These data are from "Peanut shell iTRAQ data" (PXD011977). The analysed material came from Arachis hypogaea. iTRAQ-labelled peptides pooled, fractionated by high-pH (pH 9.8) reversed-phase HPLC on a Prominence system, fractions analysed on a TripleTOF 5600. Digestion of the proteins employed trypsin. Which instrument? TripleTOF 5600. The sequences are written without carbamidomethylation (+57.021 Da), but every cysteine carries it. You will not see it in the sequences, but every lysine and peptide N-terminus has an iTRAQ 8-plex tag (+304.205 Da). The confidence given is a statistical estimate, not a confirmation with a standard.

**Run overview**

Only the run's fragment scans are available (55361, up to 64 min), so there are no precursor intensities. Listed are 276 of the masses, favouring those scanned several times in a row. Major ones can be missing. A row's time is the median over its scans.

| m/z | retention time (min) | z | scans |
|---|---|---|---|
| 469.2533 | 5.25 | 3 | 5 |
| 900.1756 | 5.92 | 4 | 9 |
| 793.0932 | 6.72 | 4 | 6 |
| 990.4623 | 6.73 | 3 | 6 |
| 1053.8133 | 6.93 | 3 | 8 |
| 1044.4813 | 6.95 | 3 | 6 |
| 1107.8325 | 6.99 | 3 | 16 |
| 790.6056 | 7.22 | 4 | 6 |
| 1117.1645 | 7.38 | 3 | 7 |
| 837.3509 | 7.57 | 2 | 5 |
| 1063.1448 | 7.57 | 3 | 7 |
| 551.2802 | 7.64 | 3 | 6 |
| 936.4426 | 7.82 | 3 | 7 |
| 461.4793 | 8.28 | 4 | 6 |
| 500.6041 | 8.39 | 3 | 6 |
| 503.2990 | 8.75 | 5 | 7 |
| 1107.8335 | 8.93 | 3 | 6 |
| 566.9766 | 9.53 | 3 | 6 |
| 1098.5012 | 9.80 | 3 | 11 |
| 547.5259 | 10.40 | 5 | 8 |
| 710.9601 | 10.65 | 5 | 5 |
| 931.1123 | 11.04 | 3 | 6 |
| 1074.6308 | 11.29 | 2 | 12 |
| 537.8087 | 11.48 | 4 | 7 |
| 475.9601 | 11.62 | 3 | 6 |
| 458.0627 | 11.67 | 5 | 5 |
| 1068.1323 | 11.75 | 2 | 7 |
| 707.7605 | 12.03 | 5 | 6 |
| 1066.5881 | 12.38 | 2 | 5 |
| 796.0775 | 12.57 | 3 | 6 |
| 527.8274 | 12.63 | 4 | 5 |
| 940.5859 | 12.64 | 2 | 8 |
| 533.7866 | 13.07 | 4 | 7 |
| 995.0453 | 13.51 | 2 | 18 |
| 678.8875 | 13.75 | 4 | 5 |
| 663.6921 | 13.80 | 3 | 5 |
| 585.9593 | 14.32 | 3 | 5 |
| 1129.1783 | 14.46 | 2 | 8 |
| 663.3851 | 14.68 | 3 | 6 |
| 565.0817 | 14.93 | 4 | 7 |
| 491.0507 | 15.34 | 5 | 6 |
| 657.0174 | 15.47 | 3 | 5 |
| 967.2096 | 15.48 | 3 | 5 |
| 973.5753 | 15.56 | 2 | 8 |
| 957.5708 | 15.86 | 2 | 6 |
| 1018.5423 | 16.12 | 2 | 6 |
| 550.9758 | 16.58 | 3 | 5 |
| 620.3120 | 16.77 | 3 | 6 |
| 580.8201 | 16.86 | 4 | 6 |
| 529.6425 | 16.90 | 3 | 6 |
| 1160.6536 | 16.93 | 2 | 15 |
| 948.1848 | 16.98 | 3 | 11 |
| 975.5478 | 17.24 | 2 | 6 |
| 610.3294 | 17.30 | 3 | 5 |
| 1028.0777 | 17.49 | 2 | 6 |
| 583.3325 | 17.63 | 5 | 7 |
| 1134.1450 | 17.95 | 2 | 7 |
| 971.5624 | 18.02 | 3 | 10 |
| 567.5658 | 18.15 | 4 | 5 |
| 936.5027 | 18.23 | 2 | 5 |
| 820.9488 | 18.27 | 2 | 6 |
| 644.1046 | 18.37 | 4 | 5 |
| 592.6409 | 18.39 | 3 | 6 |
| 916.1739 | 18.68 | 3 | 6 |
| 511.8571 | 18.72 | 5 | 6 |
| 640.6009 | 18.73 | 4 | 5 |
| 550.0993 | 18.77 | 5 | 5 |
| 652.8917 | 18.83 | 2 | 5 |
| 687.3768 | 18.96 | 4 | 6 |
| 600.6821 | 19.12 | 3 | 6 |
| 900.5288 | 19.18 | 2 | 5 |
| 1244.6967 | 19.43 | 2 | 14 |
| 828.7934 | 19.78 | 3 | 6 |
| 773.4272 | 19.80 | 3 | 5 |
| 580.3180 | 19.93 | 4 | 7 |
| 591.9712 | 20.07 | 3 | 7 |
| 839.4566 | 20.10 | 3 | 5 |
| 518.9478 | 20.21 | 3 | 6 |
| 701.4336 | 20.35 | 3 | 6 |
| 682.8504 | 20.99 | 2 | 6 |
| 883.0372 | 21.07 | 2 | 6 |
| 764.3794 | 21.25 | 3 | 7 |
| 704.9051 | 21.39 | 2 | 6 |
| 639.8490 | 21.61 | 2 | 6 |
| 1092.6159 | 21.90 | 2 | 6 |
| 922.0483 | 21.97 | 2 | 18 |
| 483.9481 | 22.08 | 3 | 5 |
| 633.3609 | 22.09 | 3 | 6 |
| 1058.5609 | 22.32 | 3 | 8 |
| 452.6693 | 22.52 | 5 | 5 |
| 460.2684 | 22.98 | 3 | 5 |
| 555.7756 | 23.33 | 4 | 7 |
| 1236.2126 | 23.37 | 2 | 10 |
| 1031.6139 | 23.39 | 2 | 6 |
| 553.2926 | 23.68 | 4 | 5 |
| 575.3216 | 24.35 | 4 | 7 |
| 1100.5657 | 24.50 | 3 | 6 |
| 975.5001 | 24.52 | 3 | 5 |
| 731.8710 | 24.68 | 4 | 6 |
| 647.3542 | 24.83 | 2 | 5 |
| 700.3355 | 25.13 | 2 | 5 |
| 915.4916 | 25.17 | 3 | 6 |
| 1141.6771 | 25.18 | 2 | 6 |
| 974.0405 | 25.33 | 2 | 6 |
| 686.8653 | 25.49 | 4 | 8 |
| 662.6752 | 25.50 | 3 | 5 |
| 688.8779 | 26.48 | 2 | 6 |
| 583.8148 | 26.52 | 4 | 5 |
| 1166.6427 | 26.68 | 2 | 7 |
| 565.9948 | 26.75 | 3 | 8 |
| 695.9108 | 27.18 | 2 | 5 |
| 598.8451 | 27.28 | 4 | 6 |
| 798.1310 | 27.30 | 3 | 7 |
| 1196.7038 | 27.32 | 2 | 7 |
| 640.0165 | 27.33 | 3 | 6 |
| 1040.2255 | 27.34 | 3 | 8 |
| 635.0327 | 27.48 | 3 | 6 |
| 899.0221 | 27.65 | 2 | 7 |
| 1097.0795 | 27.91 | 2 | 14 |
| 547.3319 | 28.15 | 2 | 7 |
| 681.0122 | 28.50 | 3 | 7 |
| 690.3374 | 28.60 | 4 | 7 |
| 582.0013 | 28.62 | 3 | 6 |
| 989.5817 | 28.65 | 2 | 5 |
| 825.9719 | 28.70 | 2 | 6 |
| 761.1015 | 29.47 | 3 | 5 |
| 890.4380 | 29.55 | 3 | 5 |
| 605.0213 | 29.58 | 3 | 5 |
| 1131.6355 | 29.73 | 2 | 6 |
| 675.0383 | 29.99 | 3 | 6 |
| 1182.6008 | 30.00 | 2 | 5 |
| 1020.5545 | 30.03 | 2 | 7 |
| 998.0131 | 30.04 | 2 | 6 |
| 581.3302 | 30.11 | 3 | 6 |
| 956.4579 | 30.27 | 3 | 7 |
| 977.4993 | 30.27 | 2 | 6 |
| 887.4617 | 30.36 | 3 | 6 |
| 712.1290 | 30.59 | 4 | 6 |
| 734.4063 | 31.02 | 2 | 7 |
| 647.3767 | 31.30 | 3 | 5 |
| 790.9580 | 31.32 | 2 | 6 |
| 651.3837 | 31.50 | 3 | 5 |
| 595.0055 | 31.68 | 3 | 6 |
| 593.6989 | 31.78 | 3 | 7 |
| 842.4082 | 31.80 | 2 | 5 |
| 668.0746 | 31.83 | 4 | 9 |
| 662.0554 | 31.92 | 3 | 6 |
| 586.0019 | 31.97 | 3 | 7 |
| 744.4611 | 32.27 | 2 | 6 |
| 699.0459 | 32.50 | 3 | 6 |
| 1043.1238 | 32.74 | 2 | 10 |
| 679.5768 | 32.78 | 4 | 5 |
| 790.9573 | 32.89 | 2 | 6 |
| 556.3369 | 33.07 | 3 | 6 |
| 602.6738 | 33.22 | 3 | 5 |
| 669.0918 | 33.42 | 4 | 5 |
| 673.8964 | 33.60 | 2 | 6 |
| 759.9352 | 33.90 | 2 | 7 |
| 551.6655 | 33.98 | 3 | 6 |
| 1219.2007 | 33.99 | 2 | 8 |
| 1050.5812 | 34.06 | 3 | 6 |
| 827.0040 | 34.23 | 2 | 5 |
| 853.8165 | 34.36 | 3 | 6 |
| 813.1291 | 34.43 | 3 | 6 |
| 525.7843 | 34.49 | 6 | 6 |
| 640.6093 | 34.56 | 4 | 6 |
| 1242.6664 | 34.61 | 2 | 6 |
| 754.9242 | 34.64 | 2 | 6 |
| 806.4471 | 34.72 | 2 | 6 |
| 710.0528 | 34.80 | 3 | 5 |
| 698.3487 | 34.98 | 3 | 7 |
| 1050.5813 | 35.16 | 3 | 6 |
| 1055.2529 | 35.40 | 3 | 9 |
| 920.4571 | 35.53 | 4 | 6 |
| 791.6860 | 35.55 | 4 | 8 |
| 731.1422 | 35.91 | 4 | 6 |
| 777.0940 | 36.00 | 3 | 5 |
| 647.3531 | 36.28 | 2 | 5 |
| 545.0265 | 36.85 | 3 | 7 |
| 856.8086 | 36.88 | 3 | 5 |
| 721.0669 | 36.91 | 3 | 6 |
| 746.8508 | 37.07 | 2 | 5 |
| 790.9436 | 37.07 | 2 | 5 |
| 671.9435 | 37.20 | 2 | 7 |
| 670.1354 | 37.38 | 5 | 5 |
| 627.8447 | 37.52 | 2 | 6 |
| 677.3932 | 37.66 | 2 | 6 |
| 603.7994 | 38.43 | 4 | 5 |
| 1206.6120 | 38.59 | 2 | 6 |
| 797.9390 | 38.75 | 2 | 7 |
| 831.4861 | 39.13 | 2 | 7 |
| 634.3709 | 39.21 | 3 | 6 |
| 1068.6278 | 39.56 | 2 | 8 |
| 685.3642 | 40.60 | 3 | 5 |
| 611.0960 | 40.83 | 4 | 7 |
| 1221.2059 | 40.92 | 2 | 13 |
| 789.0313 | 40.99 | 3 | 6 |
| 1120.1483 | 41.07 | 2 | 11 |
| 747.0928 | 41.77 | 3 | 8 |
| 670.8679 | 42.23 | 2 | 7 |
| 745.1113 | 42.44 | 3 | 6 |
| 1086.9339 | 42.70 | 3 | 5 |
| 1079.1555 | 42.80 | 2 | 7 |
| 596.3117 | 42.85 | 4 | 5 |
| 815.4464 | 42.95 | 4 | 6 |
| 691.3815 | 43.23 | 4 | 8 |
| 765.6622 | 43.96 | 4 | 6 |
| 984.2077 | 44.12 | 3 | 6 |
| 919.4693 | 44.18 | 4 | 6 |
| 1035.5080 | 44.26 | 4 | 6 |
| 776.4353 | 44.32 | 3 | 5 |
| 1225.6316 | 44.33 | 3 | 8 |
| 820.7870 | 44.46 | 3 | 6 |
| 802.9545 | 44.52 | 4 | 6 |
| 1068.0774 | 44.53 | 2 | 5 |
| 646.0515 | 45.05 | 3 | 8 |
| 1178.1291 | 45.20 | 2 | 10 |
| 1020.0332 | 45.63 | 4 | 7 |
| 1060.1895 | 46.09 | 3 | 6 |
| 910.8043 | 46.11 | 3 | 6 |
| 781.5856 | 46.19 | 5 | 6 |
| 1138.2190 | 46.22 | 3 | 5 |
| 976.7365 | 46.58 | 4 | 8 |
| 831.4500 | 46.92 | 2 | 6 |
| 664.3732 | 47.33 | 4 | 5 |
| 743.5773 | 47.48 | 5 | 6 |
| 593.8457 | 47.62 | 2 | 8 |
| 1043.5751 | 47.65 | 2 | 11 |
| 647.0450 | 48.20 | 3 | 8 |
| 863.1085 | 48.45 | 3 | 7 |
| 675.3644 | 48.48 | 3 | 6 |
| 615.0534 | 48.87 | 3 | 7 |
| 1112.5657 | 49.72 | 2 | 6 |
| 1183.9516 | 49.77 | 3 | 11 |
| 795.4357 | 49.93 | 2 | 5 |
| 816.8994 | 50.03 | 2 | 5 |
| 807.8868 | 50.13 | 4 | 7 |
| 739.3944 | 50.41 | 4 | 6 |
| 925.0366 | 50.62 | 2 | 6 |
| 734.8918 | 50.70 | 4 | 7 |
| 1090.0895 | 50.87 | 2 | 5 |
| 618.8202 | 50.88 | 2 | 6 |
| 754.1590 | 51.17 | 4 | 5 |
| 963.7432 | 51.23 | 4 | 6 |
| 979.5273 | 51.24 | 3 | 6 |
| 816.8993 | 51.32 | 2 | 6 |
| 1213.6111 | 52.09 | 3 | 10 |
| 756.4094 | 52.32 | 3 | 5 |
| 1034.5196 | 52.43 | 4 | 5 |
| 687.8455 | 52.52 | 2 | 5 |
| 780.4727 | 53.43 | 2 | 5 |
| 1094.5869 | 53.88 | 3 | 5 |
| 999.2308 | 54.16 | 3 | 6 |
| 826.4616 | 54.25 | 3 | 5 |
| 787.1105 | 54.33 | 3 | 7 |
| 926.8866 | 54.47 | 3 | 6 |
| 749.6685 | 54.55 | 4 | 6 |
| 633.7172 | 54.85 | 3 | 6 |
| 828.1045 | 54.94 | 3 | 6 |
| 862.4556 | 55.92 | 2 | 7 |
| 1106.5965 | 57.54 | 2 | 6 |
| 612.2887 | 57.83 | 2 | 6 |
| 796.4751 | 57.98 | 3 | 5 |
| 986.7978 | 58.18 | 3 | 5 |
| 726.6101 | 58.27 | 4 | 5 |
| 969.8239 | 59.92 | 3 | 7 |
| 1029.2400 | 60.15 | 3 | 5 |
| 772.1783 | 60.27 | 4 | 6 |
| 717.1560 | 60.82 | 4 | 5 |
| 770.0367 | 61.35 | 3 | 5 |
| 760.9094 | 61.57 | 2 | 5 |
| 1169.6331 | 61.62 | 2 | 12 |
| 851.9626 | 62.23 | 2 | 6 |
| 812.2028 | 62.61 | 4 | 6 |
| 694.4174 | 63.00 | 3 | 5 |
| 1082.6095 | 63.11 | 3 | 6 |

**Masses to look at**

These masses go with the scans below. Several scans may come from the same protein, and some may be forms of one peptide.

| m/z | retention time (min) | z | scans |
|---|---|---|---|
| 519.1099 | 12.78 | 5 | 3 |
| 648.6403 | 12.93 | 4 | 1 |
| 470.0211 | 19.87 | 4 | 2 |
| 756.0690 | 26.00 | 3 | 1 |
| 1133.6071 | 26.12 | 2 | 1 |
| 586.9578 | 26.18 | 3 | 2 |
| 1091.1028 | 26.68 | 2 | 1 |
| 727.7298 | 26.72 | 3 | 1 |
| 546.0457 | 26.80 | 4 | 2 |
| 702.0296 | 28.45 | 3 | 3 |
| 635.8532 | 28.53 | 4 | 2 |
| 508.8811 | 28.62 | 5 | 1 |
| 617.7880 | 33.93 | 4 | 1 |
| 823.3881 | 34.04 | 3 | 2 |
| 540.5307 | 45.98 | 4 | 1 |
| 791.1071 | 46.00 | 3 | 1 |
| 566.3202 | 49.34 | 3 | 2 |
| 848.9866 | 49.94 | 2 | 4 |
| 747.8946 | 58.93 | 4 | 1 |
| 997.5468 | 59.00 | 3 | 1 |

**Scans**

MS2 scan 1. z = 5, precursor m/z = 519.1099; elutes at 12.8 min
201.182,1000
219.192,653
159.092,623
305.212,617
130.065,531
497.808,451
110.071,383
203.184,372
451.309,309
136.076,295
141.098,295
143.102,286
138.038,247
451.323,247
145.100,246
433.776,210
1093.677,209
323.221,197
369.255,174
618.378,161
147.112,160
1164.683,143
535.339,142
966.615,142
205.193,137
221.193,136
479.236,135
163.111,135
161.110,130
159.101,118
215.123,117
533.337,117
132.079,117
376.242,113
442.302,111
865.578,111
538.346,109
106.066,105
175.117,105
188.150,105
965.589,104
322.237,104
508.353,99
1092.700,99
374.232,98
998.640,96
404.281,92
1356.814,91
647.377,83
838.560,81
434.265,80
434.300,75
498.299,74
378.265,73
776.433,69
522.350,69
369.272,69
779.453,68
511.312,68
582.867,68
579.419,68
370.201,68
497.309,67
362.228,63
Annotated peaks: 451.323 = y1 +K, 442.302 = y2²⁺ +K, 998.640 = y3 +D, 535.339 = y4²⁺ +A, 1356.814 = y6 +WT, 369.255 = b1²⁺ +K, 433.776 = b2²⁺ +E, 497.808 = b3²⁺ +Q, 1093.677 = b4 +V, 582.867 = b5²⁺ +A, 618.378 = b6²⁺ +A, 434.300 = y1-NH3, 538.346 = b4-H2O²⁺, 838.560 = a2, 966.615 = a3, 159.092 = imm W, 305.212 = intact tag
Proposed peptide: KEQVAAWTADKK
Match probability: 99%

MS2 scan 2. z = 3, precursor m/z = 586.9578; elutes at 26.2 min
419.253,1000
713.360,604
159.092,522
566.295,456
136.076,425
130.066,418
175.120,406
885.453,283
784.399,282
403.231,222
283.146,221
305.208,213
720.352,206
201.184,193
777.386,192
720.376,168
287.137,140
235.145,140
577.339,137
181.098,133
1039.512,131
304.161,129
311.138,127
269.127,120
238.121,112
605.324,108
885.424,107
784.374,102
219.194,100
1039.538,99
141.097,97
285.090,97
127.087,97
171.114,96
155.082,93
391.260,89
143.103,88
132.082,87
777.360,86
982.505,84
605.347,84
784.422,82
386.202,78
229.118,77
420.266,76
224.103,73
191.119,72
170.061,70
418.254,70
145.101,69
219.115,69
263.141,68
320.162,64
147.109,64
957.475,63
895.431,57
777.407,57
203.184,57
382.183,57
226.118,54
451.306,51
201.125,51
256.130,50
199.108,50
Annotated peaks: 175.120 = y1 +R, 304.161 = y2 +E, 403.231 = y3 +V, 566.295 = y4 +Y, 713.360 = y5 +F, 784.399 = y6 +A, 885.453 = y7 +T, 982.505 = y8 +P, 1039.512 = y9 +G, 419.253 = b1 +N, 605.324 = b2 +W, 720.352 = b3 +D, 777.386 = b4 +G, 287.137 = y2-NH3, 386.202 = y3-NH3, 957.475 = b6-H2O, 391.260 = a1, 577.339 = a2, 127.087 = internal-GP-CO, 155.082 = internal-GP, 171.114 = internal-PT-CO, 181.098 = internal-PT-H2O, 199.108 = internal-PT, 201.125 = internal-VE-CO, 229.118 = internal-VE, 235.145 = internal-YV-CO, 238.121 = internal-GPT-H2O, 256.130 = internal-GPT, 263.141 = internal-YV, 283.146 = internal-FY-CO, 311.138 = internal-FY, 320.162 = internal-TAF, 136.076 = imm Y, 159.092 = imm W
Proposed peptide: NWDGPTAFYVER
Match probability: 99%

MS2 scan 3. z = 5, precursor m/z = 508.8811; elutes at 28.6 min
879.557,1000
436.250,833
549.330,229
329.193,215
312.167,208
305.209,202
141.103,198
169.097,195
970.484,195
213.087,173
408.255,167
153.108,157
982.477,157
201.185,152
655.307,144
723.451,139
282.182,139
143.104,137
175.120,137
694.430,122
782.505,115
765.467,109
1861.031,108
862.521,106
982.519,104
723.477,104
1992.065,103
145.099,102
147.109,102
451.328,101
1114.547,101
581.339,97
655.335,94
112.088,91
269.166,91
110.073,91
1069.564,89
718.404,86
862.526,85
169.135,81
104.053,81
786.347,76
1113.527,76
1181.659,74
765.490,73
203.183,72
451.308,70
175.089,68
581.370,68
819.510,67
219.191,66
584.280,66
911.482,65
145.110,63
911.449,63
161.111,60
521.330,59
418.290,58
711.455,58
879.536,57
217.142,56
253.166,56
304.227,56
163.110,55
Annotated peaks: 175.120 = y1 +R, 329.193 = y3 +PG, 711.455 = y6 +LLR, 782.505 = y7 +A, 879.557 = y8 +P, 1861.031 = y17, 1992.065 = y18 +M, 436.250 = b1 +M, 549.330 = b2 +I, 312.167 = y3-NH3, 694.430 = y6-NH3, 765.467 = y7-NH3, 862.526 = y8-NH3, 408.255 = a1, 141.103 = internal-PA-CO, 169.097 = internal-PA, 213.087 = internal-PD, 282.182 = internal-PAL, 104.053 = imm M, 305.209 = intact tag
Proposed peptide: MIMATNRPDVLDPALLRPGR
Match probability: 90%

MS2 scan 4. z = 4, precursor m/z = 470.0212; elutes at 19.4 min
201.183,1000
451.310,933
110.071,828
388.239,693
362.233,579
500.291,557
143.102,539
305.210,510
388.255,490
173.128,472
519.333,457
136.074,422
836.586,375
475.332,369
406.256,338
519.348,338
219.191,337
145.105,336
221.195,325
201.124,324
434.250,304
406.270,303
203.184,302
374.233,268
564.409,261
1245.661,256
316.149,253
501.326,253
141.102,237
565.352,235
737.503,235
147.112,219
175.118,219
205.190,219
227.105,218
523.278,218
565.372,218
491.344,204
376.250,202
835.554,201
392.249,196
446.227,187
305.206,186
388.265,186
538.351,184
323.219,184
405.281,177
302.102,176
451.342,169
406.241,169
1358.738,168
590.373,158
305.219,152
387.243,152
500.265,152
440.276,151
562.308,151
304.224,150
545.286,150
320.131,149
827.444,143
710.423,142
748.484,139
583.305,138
Annotated peaks: none
Proposed peptide: no confident match

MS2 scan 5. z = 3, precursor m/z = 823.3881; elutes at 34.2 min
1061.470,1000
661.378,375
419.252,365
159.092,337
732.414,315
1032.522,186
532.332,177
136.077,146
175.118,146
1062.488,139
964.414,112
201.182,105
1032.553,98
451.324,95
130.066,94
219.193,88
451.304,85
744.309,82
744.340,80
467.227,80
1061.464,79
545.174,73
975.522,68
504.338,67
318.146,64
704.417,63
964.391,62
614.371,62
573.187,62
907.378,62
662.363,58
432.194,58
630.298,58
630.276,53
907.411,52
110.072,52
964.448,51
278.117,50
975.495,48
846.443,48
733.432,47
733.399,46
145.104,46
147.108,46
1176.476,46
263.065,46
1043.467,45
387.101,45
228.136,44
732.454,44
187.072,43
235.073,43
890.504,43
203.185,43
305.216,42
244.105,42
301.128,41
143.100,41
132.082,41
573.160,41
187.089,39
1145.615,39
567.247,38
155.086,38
Annotated peaks: 175.118 = y1 +R, 467.227 = y3 +YE, 630.298 = y4 +Y, 744.340 = y5 +N, 907.411 = y6 +Y, 964.414 = y7 +G, 1061.470 = y8 +P, 1176.476 = y9 +D, 419.252 = b1 +N, 532.332 = b2 +L, 661.378 = b3 +E, 732.414 = b4 +A, 975.522 = b6 +WG, 1032.553 = b7 +G, 1145.615 = b8 +L, 1043.467 = y8-H2O, 504.338 = a2, 704.417 = a4, 228.136 = internal-GGL, 244.105 = internal-WG, 301.128 = internal-WGG, 318.146 = internal-GLM(+15.99), 136.077 = imm Y, 159.092 = imm W
Proposed peptide: NLEAWGGLM(+15.99)DPGYNYYER
Match probability: 99%

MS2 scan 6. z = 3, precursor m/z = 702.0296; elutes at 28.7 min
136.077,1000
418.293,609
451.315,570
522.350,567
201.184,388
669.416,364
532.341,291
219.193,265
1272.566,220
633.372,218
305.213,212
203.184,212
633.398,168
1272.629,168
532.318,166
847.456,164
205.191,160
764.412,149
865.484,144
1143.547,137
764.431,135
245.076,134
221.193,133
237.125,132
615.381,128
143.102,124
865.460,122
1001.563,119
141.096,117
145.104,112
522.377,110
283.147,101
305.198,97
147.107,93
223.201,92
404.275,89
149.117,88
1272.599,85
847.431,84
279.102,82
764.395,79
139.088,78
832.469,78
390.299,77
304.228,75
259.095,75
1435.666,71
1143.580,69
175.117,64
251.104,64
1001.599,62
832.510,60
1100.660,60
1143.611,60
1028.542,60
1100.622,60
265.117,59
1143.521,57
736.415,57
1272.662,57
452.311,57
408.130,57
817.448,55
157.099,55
Annotated peaks: 451.315 = y1 +K, 522.350 = y2 +A, 669.416 = y3 +F, 418.293 = b1 +I, 532.341 = b2 +N, 633.398 = b3 +T, 764.431 = b4 +M, 865.484 = b5 +T, 1028.542 = b6 +Y, 1143.580 = b7 +D, 1272.599 = b8 +E, 1435.666 = b9 +Y, 615.381 = b3-H2O, 847.456 = b5-H2O, 390.299 = a1, 237.125 = internal-TY-CO, 245.076 = internal-DE, 265.117 = internal-TY, 136.077 = imm Y, 305.213 = intact tag
Proposed peptide: INTMTYDEYFAK
Match probability: 99%

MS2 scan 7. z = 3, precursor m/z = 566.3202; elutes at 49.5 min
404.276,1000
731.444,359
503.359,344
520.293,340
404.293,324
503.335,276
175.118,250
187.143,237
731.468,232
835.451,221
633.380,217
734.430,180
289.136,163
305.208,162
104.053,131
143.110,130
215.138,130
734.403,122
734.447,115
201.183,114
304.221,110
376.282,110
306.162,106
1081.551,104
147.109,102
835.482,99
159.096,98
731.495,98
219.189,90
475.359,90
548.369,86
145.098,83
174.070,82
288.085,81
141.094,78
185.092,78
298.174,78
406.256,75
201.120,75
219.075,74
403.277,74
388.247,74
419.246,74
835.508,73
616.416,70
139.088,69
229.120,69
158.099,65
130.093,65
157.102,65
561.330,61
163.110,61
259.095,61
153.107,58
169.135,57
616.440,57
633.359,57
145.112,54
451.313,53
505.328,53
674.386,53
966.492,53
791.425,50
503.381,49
Annotated peaks: 175.118 = y1 +R, 306.162 = y2 +M, 419.246 = y3 +I, 520.293 = y4 +T, 633.380 = y5 +L, 734.430 = y6 +T, 835.482 = y7 +T, 1081.551 = y9 +DM, 404.276 = b1 +V, 503.359 = b2 +V, 616.440 = b3 +L, 731.468 = b4 +D, 289.136 = y2-NH3, 376.282 = a1, 475.359 = a2, 229.120 = internal-LD, 104.053 = imm M
Proposed peptide: VVLDMTTLTIMR
Match probability: 99%

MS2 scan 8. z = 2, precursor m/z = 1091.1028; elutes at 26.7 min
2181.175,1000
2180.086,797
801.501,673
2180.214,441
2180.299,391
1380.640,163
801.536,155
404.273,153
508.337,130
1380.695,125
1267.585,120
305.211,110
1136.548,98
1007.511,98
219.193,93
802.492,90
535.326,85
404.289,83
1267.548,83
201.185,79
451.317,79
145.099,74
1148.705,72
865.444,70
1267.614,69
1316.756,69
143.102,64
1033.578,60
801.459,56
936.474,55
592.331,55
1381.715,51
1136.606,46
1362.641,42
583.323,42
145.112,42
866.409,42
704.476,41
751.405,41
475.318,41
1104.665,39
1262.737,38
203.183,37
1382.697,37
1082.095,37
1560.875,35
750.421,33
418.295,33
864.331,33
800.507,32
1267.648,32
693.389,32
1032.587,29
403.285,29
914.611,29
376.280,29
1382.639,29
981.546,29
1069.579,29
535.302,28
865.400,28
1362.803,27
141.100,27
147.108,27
Annotated peaks: 451.317 = y1 +K, 508.337 = y2 +G, 801.501 = y5 +PPV, 914.611 = y6 +I, 1316.756 = y10, 535.326 = b2 +VM, 693.389 = b4 +GT, 750.421 = b5 +G, 865.444 = b6 +D, 936.474 = b7 +A, 1007.511 = b8 +A, 1136.548 = b9 +E, 1267.585 = b10 +M, 1380.695 = b11 +I, 376.280 = a1, 1082.095 = precursor-H2O²⁺, 2181.175 = precursor, 305.211 = intact tag
Proposed peptide: VMGTGDAAEMIPPVGK
Match probability: 99%

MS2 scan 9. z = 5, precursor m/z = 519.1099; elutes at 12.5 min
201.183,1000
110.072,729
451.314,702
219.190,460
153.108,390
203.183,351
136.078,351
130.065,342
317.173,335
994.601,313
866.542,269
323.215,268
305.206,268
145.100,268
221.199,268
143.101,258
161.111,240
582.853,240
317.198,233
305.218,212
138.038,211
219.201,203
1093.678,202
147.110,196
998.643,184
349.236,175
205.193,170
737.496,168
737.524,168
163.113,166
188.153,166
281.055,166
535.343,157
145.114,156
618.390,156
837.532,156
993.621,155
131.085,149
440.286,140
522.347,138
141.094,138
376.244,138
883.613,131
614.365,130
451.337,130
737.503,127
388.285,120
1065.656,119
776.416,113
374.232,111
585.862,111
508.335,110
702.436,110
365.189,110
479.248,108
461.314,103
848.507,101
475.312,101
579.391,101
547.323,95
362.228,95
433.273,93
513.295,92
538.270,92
Same precursor as scan 1 and at about the same time. Recurring here: scan 1's b4, b5²⁺, b6²⁺, y1, y3 and y4²⁺.
Annotated peaks: 451.314 = y1 +K, 883.613 = y2 +K, 998.643 = y3 +D, 535.343 = y4²⁺ +A, 585.862 = y5²⁺ +T, 737.503 = b1 +K, 866.542 = b2 +E, 994.601 = b3 +Q, 1093.678 = b4 +V, 582.853 = b5²⁺ +A, 618.390 = b6²⁺ +A
Proposed peptide: KEQVAAWTADKK
Match probability: 99%

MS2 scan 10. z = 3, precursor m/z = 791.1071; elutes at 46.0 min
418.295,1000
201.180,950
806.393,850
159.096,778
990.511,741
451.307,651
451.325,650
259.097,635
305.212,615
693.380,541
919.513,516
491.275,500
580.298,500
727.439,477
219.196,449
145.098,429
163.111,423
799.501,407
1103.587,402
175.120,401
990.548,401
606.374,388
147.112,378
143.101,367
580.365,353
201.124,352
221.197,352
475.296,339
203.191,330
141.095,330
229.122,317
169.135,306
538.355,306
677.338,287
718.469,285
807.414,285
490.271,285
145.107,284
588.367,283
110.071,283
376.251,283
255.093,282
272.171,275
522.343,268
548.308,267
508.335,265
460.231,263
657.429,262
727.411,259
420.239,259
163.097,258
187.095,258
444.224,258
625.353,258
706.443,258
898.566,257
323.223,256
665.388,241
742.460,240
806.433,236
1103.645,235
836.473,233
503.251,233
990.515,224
Annotated peaks: 451.325 = y1 +K, 538.355 = y2 +S, 376.251 = b1 +A, 491.275 = b2 +D, 806.393 = b4 +WE, 990.515 = b6 +LA, 1103.587 = b7 +L, 305.212 = intact tag
Proposed peptide: ADWELALVETSSNLSK
Match probability: 65%

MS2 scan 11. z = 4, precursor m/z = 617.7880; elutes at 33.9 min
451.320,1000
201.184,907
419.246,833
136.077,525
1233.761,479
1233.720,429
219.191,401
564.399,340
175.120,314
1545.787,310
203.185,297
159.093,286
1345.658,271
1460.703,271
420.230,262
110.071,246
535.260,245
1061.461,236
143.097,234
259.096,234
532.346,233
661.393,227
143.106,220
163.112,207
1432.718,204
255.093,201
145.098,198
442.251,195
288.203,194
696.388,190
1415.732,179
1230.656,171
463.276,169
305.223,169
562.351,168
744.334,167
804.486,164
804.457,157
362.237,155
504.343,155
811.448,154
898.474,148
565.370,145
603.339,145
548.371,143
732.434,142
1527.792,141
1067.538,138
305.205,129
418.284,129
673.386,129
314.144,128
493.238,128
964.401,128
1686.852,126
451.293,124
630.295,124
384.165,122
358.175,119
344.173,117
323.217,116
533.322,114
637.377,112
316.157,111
Same neutral mass as scan 5, at another charge and at about the same time. The peaks in common include scan 5's b2, b3, y1, y4, y5, y7 and y8.
Annotated peaks: 175.120 = y1 +R, 630.295 = y4 +YYE, 744.334 = y5 +N, 964.401 = y7 +GY, 1061.461 = y8 +P, 532.346 = b2 +NL, 661.393 = b3 +E, 732.434 = b4 +A, 504.343 = a2, 136.077 = imm Y, 159.093 = imm W
Proposed peptide: NLEAWGGLM(+15.99)DPGYNYYER
Match probability: 90%

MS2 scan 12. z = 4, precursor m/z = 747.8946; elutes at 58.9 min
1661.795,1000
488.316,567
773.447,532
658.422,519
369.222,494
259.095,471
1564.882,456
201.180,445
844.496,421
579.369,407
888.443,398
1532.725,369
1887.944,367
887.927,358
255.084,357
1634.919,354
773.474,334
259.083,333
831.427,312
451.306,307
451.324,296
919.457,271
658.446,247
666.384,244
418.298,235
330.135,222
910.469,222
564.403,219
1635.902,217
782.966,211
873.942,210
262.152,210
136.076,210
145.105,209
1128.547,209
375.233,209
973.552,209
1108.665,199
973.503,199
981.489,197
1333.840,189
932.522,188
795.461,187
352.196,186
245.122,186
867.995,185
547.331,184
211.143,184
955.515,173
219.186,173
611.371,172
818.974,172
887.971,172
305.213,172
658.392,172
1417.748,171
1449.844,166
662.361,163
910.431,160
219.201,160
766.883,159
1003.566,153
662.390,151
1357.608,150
Annotated peaks: none
Proposed peptide: no peptide assigned

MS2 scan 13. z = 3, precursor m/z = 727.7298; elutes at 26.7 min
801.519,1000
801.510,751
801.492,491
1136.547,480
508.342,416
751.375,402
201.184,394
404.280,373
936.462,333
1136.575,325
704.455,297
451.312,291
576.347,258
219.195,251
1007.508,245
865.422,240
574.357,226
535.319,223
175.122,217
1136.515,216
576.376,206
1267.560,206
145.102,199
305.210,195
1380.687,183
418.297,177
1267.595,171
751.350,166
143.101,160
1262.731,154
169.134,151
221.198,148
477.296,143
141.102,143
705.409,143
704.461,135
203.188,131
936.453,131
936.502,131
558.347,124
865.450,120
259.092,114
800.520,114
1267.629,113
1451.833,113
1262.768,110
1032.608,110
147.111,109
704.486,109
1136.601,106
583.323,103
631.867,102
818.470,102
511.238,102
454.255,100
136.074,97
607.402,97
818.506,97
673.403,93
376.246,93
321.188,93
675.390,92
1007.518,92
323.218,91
Same neutral mass as scan 8, in a different charge state and at about the same time. Recurring here: that scan's b7, b8, b9, b10, b11, y1, y2 and y5.
Annotated peaks: 451.312 = y1 +K, 508.342 = y2 +G, 607.402 = y3 +V, 704.461 = y4 +P, 801.510 = y5 +P, 404.280 = b1 +V, 535.319 = b2 +M, 865.450 = b6, 936.462 = b7 +A, 1007.518 = b8 +A, 1136.547 = b9 +E, 1267.595 = b10 +M, 1380.687 = b11 +I, 675.390 = b4-H2O, 305.210 = intact tag
Proposed peptide: VMGTGDAAEMIPPVGK
Match probability: 99%

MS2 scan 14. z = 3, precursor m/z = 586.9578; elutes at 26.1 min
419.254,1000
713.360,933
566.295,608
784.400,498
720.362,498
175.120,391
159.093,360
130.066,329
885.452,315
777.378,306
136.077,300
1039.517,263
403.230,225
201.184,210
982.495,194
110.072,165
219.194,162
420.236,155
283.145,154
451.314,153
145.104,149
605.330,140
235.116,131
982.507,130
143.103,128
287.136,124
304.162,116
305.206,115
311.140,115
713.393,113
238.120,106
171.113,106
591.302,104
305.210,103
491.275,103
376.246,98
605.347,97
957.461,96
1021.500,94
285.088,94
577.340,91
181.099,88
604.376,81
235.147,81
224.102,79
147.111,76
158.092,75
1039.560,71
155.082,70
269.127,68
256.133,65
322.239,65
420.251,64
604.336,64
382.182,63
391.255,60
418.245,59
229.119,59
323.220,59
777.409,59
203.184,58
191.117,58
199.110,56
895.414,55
The same precursor as scan 2 and at about the same time. Shared peaks include scan 2's y2, y3, y4, y5, y6, y7, y8 and y9.
Annotated peaks: 175.120 = y1 +R, 304.162 = y2 +E, 403.230 = y3 +V, 566.295 = y4 +Y, 713.360 = y5 +F, 784.400 = y6 +A, 885.452 = y7 +T, 982.495 = y8 +P, 1039.517 = y9 +G, 419.254 = b1 +N, 605.330 = b2 +W, 720.362 = b3 +D, 777.378 = b4 +G, 158.092 = y1-NH3, 287.136 = y2-NH3, 1021.500 = y9-H2O, 957.461 = b6-H2O, 391.255 = a1, 577.340 = a2, 155.082 = internal-GP, 229.119 = internal-VE, 283.145 = internal-FY-CO, 311.140 = internal-FY, 136.077 = imm Y, 159.093 = imm W, 305.210 = intact tag
Proposed peptide: NWDGPTAFYVER
Match probability: 99%

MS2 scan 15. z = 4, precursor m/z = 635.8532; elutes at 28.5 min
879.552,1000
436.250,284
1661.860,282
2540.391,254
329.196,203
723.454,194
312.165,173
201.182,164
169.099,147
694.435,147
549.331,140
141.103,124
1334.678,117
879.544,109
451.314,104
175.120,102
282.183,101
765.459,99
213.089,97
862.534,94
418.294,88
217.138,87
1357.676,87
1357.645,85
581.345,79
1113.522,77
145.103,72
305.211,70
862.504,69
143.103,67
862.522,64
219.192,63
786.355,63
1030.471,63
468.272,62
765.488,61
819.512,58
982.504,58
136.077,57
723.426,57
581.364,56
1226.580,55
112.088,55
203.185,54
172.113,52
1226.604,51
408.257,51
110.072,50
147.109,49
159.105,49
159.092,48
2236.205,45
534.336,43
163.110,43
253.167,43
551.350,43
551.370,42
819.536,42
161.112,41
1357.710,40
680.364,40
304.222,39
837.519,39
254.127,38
Same neutral mass as scan 3, in a different charge state and at about the same time. Recurring here: that scan's b1, b2, y1, y3 and y8.
Annotated peaks: 175.120 = y1 +R, 329.196 = y3 +PG, 879.552 = y8, 436.250 = b1 +M, 549.331 = b2 +I, 1334.678 = b9, 1661.860 = b12 +VLD, 312.165 = y3-NH3, 468.272 = y4-NH3, 581.345 = y5-NH3, 694.435 = y6-NH3, 765.459 = y7-NH3, 862.522 = y8-NH3, 408.257 = a1, 2540.391 = precursor, 141.103 = internal-PA-CO, 169.099 = internal-PA, 282.183 = internal-PAL, 112.088 = imm R-NH3, 305.211 = intact tag
Proposed peptide: MIMATNRPDVLDPALLRPGR
Match probability: 90%

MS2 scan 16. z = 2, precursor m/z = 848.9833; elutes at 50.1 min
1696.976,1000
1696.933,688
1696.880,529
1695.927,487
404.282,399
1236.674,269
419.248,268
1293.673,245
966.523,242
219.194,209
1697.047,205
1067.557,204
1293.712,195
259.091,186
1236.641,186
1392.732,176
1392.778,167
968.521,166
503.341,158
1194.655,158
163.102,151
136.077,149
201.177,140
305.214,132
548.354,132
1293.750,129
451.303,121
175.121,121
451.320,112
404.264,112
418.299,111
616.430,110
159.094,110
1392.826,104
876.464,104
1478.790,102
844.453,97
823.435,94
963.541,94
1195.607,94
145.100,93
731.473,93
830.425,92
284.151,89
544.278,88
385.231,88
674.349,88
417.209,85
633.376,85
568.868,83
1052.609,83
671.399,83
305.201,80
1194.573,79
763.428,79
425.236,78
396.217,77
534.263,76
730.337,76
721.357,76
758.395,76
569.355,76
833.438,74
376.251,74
Same neutral mass as scan 7, at another charge. Shared peaks include that scan's b1, b3, b4, y1, y3 and y5.
Annotated peaks: 175.121 = y1 +R, 419.248 = y3 +IM, 633.376 = y5 +LT, 966.523 = y8 +MTT, 1293.673 = y11 +VLD, 404.282 = b1 +V, 503.341 = b2 +V, 616.430 = b3 +L, 731.473 = b4 +D, 963.541 = b6 +MT, 1696.976 = precursor, 305.214 = intact tag
Proposed peptide: VVLDMTTLTIMR
Match probability: 99%

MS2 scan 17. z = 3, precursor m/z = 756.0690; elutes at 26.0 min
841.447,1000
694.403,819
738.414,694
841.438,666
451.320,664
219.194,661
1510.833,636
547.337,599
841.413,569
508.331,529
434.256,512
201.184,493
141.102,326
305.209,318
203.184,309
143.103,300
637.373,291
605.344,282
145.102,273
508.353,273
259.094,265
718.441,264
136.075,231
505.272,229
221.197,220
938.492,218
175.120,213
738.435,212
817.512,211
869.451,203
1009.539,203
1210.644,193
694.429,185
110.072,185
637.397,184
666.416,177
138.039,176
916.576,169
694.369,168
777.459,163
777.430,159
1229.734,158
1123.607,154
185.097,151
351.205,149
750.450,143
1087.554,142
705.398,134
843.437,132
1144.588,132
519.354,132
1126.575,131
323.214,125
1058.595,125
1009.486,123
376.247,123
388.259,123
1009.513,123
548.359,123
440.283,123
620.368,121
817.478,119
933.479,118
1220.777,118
Annotated peaks: 451.320 = y1 +K, 508.331 = y2 +G, 637.373 = y3 +E, 738.435 = y4 +T, 1144.588 = y8, 434.256 = b1 +E, 547.337 = b2 +I, 694.403 = b3 +F, 841.447 = b4 +M(+15.99), 938.492 = b5 +P, 1009.539 = b6 +A, 620.368 = y3-NH3, 1126.575 = y8-H2O, 519.354 = a2, 666.416 = a3
Proposed peptide: EIFM(+15.99)PALSSTMTEGK
Match probability: 99%

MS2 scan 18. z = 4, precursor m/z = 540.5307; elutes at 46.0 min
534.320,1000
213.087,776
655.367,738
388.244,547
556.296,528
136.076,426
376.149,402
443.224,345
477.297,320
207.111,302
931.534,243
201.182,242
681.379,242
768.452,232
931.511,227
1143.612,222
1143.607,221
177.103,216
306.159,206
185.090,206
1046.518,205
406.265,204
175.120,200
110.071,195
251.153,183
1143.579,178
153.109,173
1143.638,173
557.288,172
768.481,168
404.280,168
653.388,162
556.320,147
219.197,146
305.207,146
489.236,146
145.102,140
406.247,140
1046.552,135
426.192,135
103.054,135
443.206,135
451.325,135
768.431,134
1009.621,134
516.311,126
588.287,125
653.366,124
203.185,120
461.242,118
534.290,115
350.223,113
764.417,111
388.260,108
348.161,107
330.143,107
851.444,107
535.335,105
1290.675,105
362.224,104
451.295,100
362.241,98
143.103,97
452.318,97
Annotated peaks: 175.120 = y1 +R, 306.159 = y2 +M, 443.224 = y3 +H, 556.296 = y4 +L, 655.367 = y5 +V, 768.452 = y6 +L, 931.511 = y7 +Y, 1046.552 = y8 +D, 1143.607 = y9 +P, 1290.675 = y10 +F, 406.265 = b1 +T, 477.297 = b2 +A, 534.320 = b3 +G, 681.379 = b4 +F, 426.192 = y3-NH3, 516.311 = b3-H2O, 764.417 = b5-H2O, 851.444 = b6-H2O, 185.090 = internal-PD-CO, 213.087 = internal-PD, 376.149 = internal-PDY, 489.236 = internal-PDYL, 110.071 = imm H, 136.076 = imm Y
Proposed peptide: TAGFTSFPDYLVLHMR
Match probability: 99%

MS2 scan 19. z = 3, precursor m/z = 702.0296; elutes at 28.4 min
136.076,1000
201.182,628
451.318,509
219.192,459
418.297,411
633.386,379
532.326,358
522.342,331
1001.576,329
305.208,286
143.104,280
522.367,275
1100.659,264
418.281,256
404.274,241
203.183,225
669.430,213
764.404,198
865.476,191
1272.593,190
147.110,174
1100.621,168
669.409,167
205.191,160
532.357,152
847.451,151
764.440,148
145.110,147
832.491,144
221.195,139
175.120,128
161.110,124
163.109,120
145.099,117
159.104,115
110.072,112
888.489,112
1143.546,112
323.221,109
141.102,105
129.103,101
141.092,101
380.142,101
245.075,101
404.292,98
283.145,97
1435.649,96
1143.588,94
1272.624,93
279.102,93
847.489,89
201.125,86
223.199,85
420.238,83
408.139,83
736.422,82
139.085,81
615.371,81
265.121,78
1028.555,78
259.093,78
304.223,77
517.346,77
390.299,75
Same precursor as scan 6 and at about the same time. The peaks in common include scan 6's b3, b4, b5, b6, b8, b9, y1 and y3.
Annotated peaks: 451.318 = y1 +K, 669.430 = y3 +FA, 832.491 = y4 +Y, 418.297 = b1 +I, 633.386 = b3 +NT, 764.440 = b4 +M, 865.476 = b5 +T, 1028.555 = b6 +Y, 1143.546 = b7 +D, 1272.624 = b8 +E, 1435.649 = b9 +Y, 615.371 = b3-H2O, 847.451 = b5-H2O, 390.299 = a1, 408.139 = internal-YDE, 136.076 = imm Y
Proposed peptide: INTMTYDEYFAK
Match probability: 99%

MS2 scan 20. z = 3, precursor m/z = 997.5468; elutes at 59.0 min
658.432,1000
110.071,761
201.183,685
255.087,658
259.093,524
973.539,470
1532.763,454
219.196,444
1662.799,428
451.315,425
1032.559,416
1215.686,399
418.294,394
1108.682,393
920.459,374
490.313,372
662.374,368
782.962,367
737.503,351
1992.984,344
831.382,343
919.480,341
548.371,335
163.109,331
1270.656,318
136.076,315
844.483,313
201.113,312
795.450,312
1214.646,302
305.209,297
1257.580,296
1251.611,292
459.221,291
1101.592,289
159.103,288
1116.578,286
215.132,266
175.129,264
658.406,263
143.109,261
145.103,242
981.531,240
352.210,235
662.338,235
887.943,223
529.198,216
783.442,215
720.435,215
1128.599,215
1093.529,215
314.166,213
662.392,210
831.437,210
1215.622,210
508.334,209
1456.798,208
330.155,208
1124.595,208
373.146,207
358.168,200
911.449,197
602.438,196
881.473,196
Annotated peaks: none
Proposed peptide: unidentified

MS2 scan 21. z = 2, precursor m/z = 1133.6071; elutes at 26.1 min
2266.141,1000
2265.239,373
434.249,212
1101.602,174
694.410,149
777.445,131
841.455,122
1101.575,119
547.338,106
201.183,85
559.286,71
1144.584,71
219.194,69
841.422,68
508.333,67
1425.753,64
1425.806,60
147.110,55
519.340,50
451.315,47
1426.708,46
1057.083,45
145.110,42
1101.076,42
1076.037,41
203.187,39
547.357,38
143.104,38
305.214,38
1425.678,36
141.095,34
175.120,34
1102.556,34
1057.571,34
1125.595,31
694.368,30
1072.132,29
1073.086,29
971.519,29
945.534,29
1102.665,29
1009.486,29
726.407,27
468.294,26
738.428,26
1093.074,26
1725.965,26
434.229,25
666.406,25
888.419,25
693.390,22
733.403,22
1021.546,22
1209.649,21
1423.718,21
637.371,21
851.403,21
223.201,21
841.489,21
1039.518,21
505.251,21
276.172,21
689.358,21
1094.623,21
Same neutral mass as scan 17, at another charge and at about the same time. Shared peaks include scan 17's b2, b3, b4, y1, y2, y3, y4 and y8.
Annotated peaks: 451.315 = y1 +K, 508.333 = y2 +G, 637.371 = y3 +E, 738.428 = y4 +T, 1057.571 = y7 +STM, 1144.584 = y8 +S, 1425.753 = y11 +PAL, 434.249 = b1 +E, 547.338 = b2 +I, 694.410 = b3 +F, 841.455 = b4 +M(+15.99), 1209.649 = b8, 777.445 = b4-CH4SO, 945.534 = b6-CH4SO, 519.340 = a2, 666.406 = a3, 1101.602 = precursor-CH4SO²⁺, 305.214 = intact tag
Proposed peptide: EIFM(+15.99)PALSSTMTEGK
Match probability: 99%

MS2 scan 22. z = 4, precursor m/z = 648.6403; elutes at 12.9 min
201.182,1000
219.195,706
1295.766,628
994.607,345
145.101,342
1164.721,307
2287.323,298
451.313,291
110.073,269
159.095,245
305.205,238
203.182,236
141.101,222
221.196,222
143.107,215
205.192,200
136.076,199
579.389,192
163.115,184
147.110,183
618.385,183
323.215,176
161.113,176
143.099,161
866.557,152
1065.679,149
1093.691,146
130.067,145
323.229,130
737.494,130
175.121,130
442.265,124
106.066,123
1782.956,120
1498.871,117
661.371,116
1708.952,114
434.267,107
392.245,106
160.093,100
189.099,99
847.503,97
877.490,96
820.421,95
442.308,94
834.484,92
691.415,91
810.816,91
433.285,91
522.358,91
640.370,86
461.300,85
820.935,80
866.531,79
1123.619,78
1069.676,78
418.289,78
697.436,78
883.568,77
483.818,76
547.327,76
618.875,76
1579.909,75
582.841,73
The same neutral mass as scan 1, at another charge and at about the same time. Recurring here: that scan's b4, b6²⁺, y1 and y2²⁺.
Annotated peaks: 451.313 = y1 +K, 442.308 = y2²⁺ +K, 1069.676 = y4 +AD, 1498.871 = y8, 866.557 = b2 +KE, 994.607 = b3 +Q, 1093.691 = b4 +V, 1164.721 = b5 +A, 618.385 = b6²⁺ +A, 1708.952 = b10, 1065.679 = a4
Proposed peptide: KEQVAAWTADKK
Match probability: 99%

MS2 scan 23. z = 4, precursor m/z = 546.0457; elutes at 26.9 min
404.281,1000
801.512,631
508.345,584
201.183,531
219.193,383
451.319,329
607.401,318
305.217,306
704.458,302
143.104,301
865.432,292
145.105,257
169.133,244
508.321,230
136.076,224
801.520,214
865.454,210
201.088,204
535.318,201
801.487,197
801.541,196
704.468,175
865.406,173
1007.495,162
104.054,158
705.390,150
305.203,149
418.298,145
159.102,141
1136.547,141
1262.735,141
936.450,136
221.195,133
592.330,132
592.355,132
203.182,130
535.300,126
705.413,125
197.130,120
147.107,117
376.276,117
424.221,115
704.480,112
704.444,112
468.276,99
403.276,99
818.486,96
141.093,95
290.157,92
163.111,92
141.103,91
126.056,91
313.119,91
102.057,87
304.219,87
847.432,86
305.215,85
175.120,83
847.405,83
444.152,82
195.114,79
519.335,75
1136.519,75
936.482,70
Same neutral mass as scan 13, in a different charge state and at about the same time. Shared peaks include that scan's b7, b8, b9, y1, y2, y3, y4 and y5.
Annotated peaks: 451.319 = y1 +K, 508.345 = y2 +G, 607.401 = y3 +V, 704.458 = y4 +P, 801.512 = y5 +P, 404.281 = b1 +V, 535.318 = b2 +M, 865.432 = b6, 936.482 = b7 +A, 1007.495 = b8 +A, 1136.547 = b9 +E, 847.432 = b6-H2O, 104.054 = imm M
Proposed peptide: VMGTGDAAEMIPPVGK
Match probability: 99%

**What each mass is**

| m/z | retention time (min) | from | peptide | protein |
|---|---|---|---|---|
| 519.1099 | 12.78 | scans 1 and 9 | KEQVAAWTADKK | Ubiquitin carboxyl-terminal hydrolase (A0A445BYR5) |
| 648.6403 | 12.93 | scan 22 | KEQVAAWTADKK | Ubiquitin carboxyl-terminal hydrolase (A0A445BYR5) |
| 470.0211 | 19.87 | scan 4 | unlabelled | - |
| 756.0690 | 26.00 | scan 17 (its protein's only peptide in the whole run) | EIFM(+15.99)PALSSTMTEGK | Dihydrolipoamide acetyltransferase component of pyruvate dehydrogenase complex (A0A6B9VDK1) (rests on one peptide) |
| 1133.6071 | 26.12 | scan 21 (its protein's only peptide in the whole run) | EIFM(+15.99)PALSSTMTEGK | Dihydrolipoamide acetyltransferase component of pyruvate dehydrogenase complex (A0A6B9VDK1) (rests on one peptide) |
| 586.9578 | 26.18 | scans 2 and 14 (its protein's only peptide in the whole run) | NWDGPTAFYVER | Fructose-1,6-bisphosphatase, cytosolic (A0A444YX51) (rests on one peptide) |
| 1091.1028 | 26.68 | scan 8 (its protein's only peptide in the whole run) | VMGTGDAAEMIPPVGK | Major facilitator superfamily (MFS) profile domain-containing protein (A0A445AVP1) (rests on one peptide) |
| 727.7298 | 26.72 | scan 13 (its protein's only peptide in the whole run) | VMGTGDAAEMIPPVGK | Major facilitator superfamily (MFS) profile domain-containing protein (A0A445AVP1) (rests on one peptide) |
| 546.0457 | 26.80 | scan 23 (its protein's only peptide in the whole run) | VMGTGDAAEMIPPVGK | Major facilitator superfamily (MFS) profile domain-containing protein (A0A445AVP1) (rests on one peptide) |
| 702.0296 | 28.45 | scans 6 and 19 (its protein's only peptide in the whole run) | INTMTYDEYFAK | ATP synthase subunit d, mitochondrial (A0A444XT34) (rests on one peptide) |
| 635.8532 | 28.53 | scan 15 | MIMATNRPDVLDPALLRPGR | MHD domain-containing protein (A0A444YGE5) |
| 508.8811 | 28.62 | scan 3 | MIMATNRPDVLDPALLRPGR | MHD domain-containing protein (A0A444YGE5) |
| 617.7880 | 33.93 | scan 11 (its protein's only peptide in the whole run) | NLEAWGGLM(+15.99)DPGYNYYER | PLAT domain-containing protein (A0A445B8Z9) (rests on one peptide) |
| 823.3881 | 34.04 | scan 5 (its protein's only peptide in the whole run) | NLEAWGGLM(+15.99)DPGYNYYER | PLAT domain-containing protein (A0A445B8Z9) (rests on one peptide) |
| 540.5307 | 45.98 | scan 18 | TAGFTSFPDYLVLHMR | Ubiquitin carboxyl-terminal hydrolase (A0A445BYR5) |
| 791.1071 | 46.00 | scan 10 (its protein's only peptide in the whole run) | ADWELALVETSSNLSK (uncertain) | ENTH domain-containing protein (A0A445AW16), if the peptide is right (rests on one peptide) |
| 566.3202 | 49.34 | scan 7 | VVLDMTTLTIMR | MHD domain-containing protein (A0A444YGE5) |
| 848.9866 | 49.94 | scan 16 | VVLDMTTLTIMR | MHD domain-containing protein (A0A444YGE5) |
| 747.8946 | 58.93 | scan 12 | unlabelled | - |
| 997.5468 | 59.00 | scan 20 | unlabelled | - |

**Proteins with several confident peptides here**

- Scans 1, 9, 18 and 22: 2 peptides of Ubiquitin carboxyl-terminal hydrolase (Ahy_A08g040170, A0A445BYR5). These scans cover residues 150-161 and 554-569 of its 810 residues.
- Scans 3, 7, 15 and 16: 2 peptides of MHD domain-containing protein (Ahy_B06g079866, A0A444YGE5). These scans cover residues 63-74 and 165-184 of its 700 residues.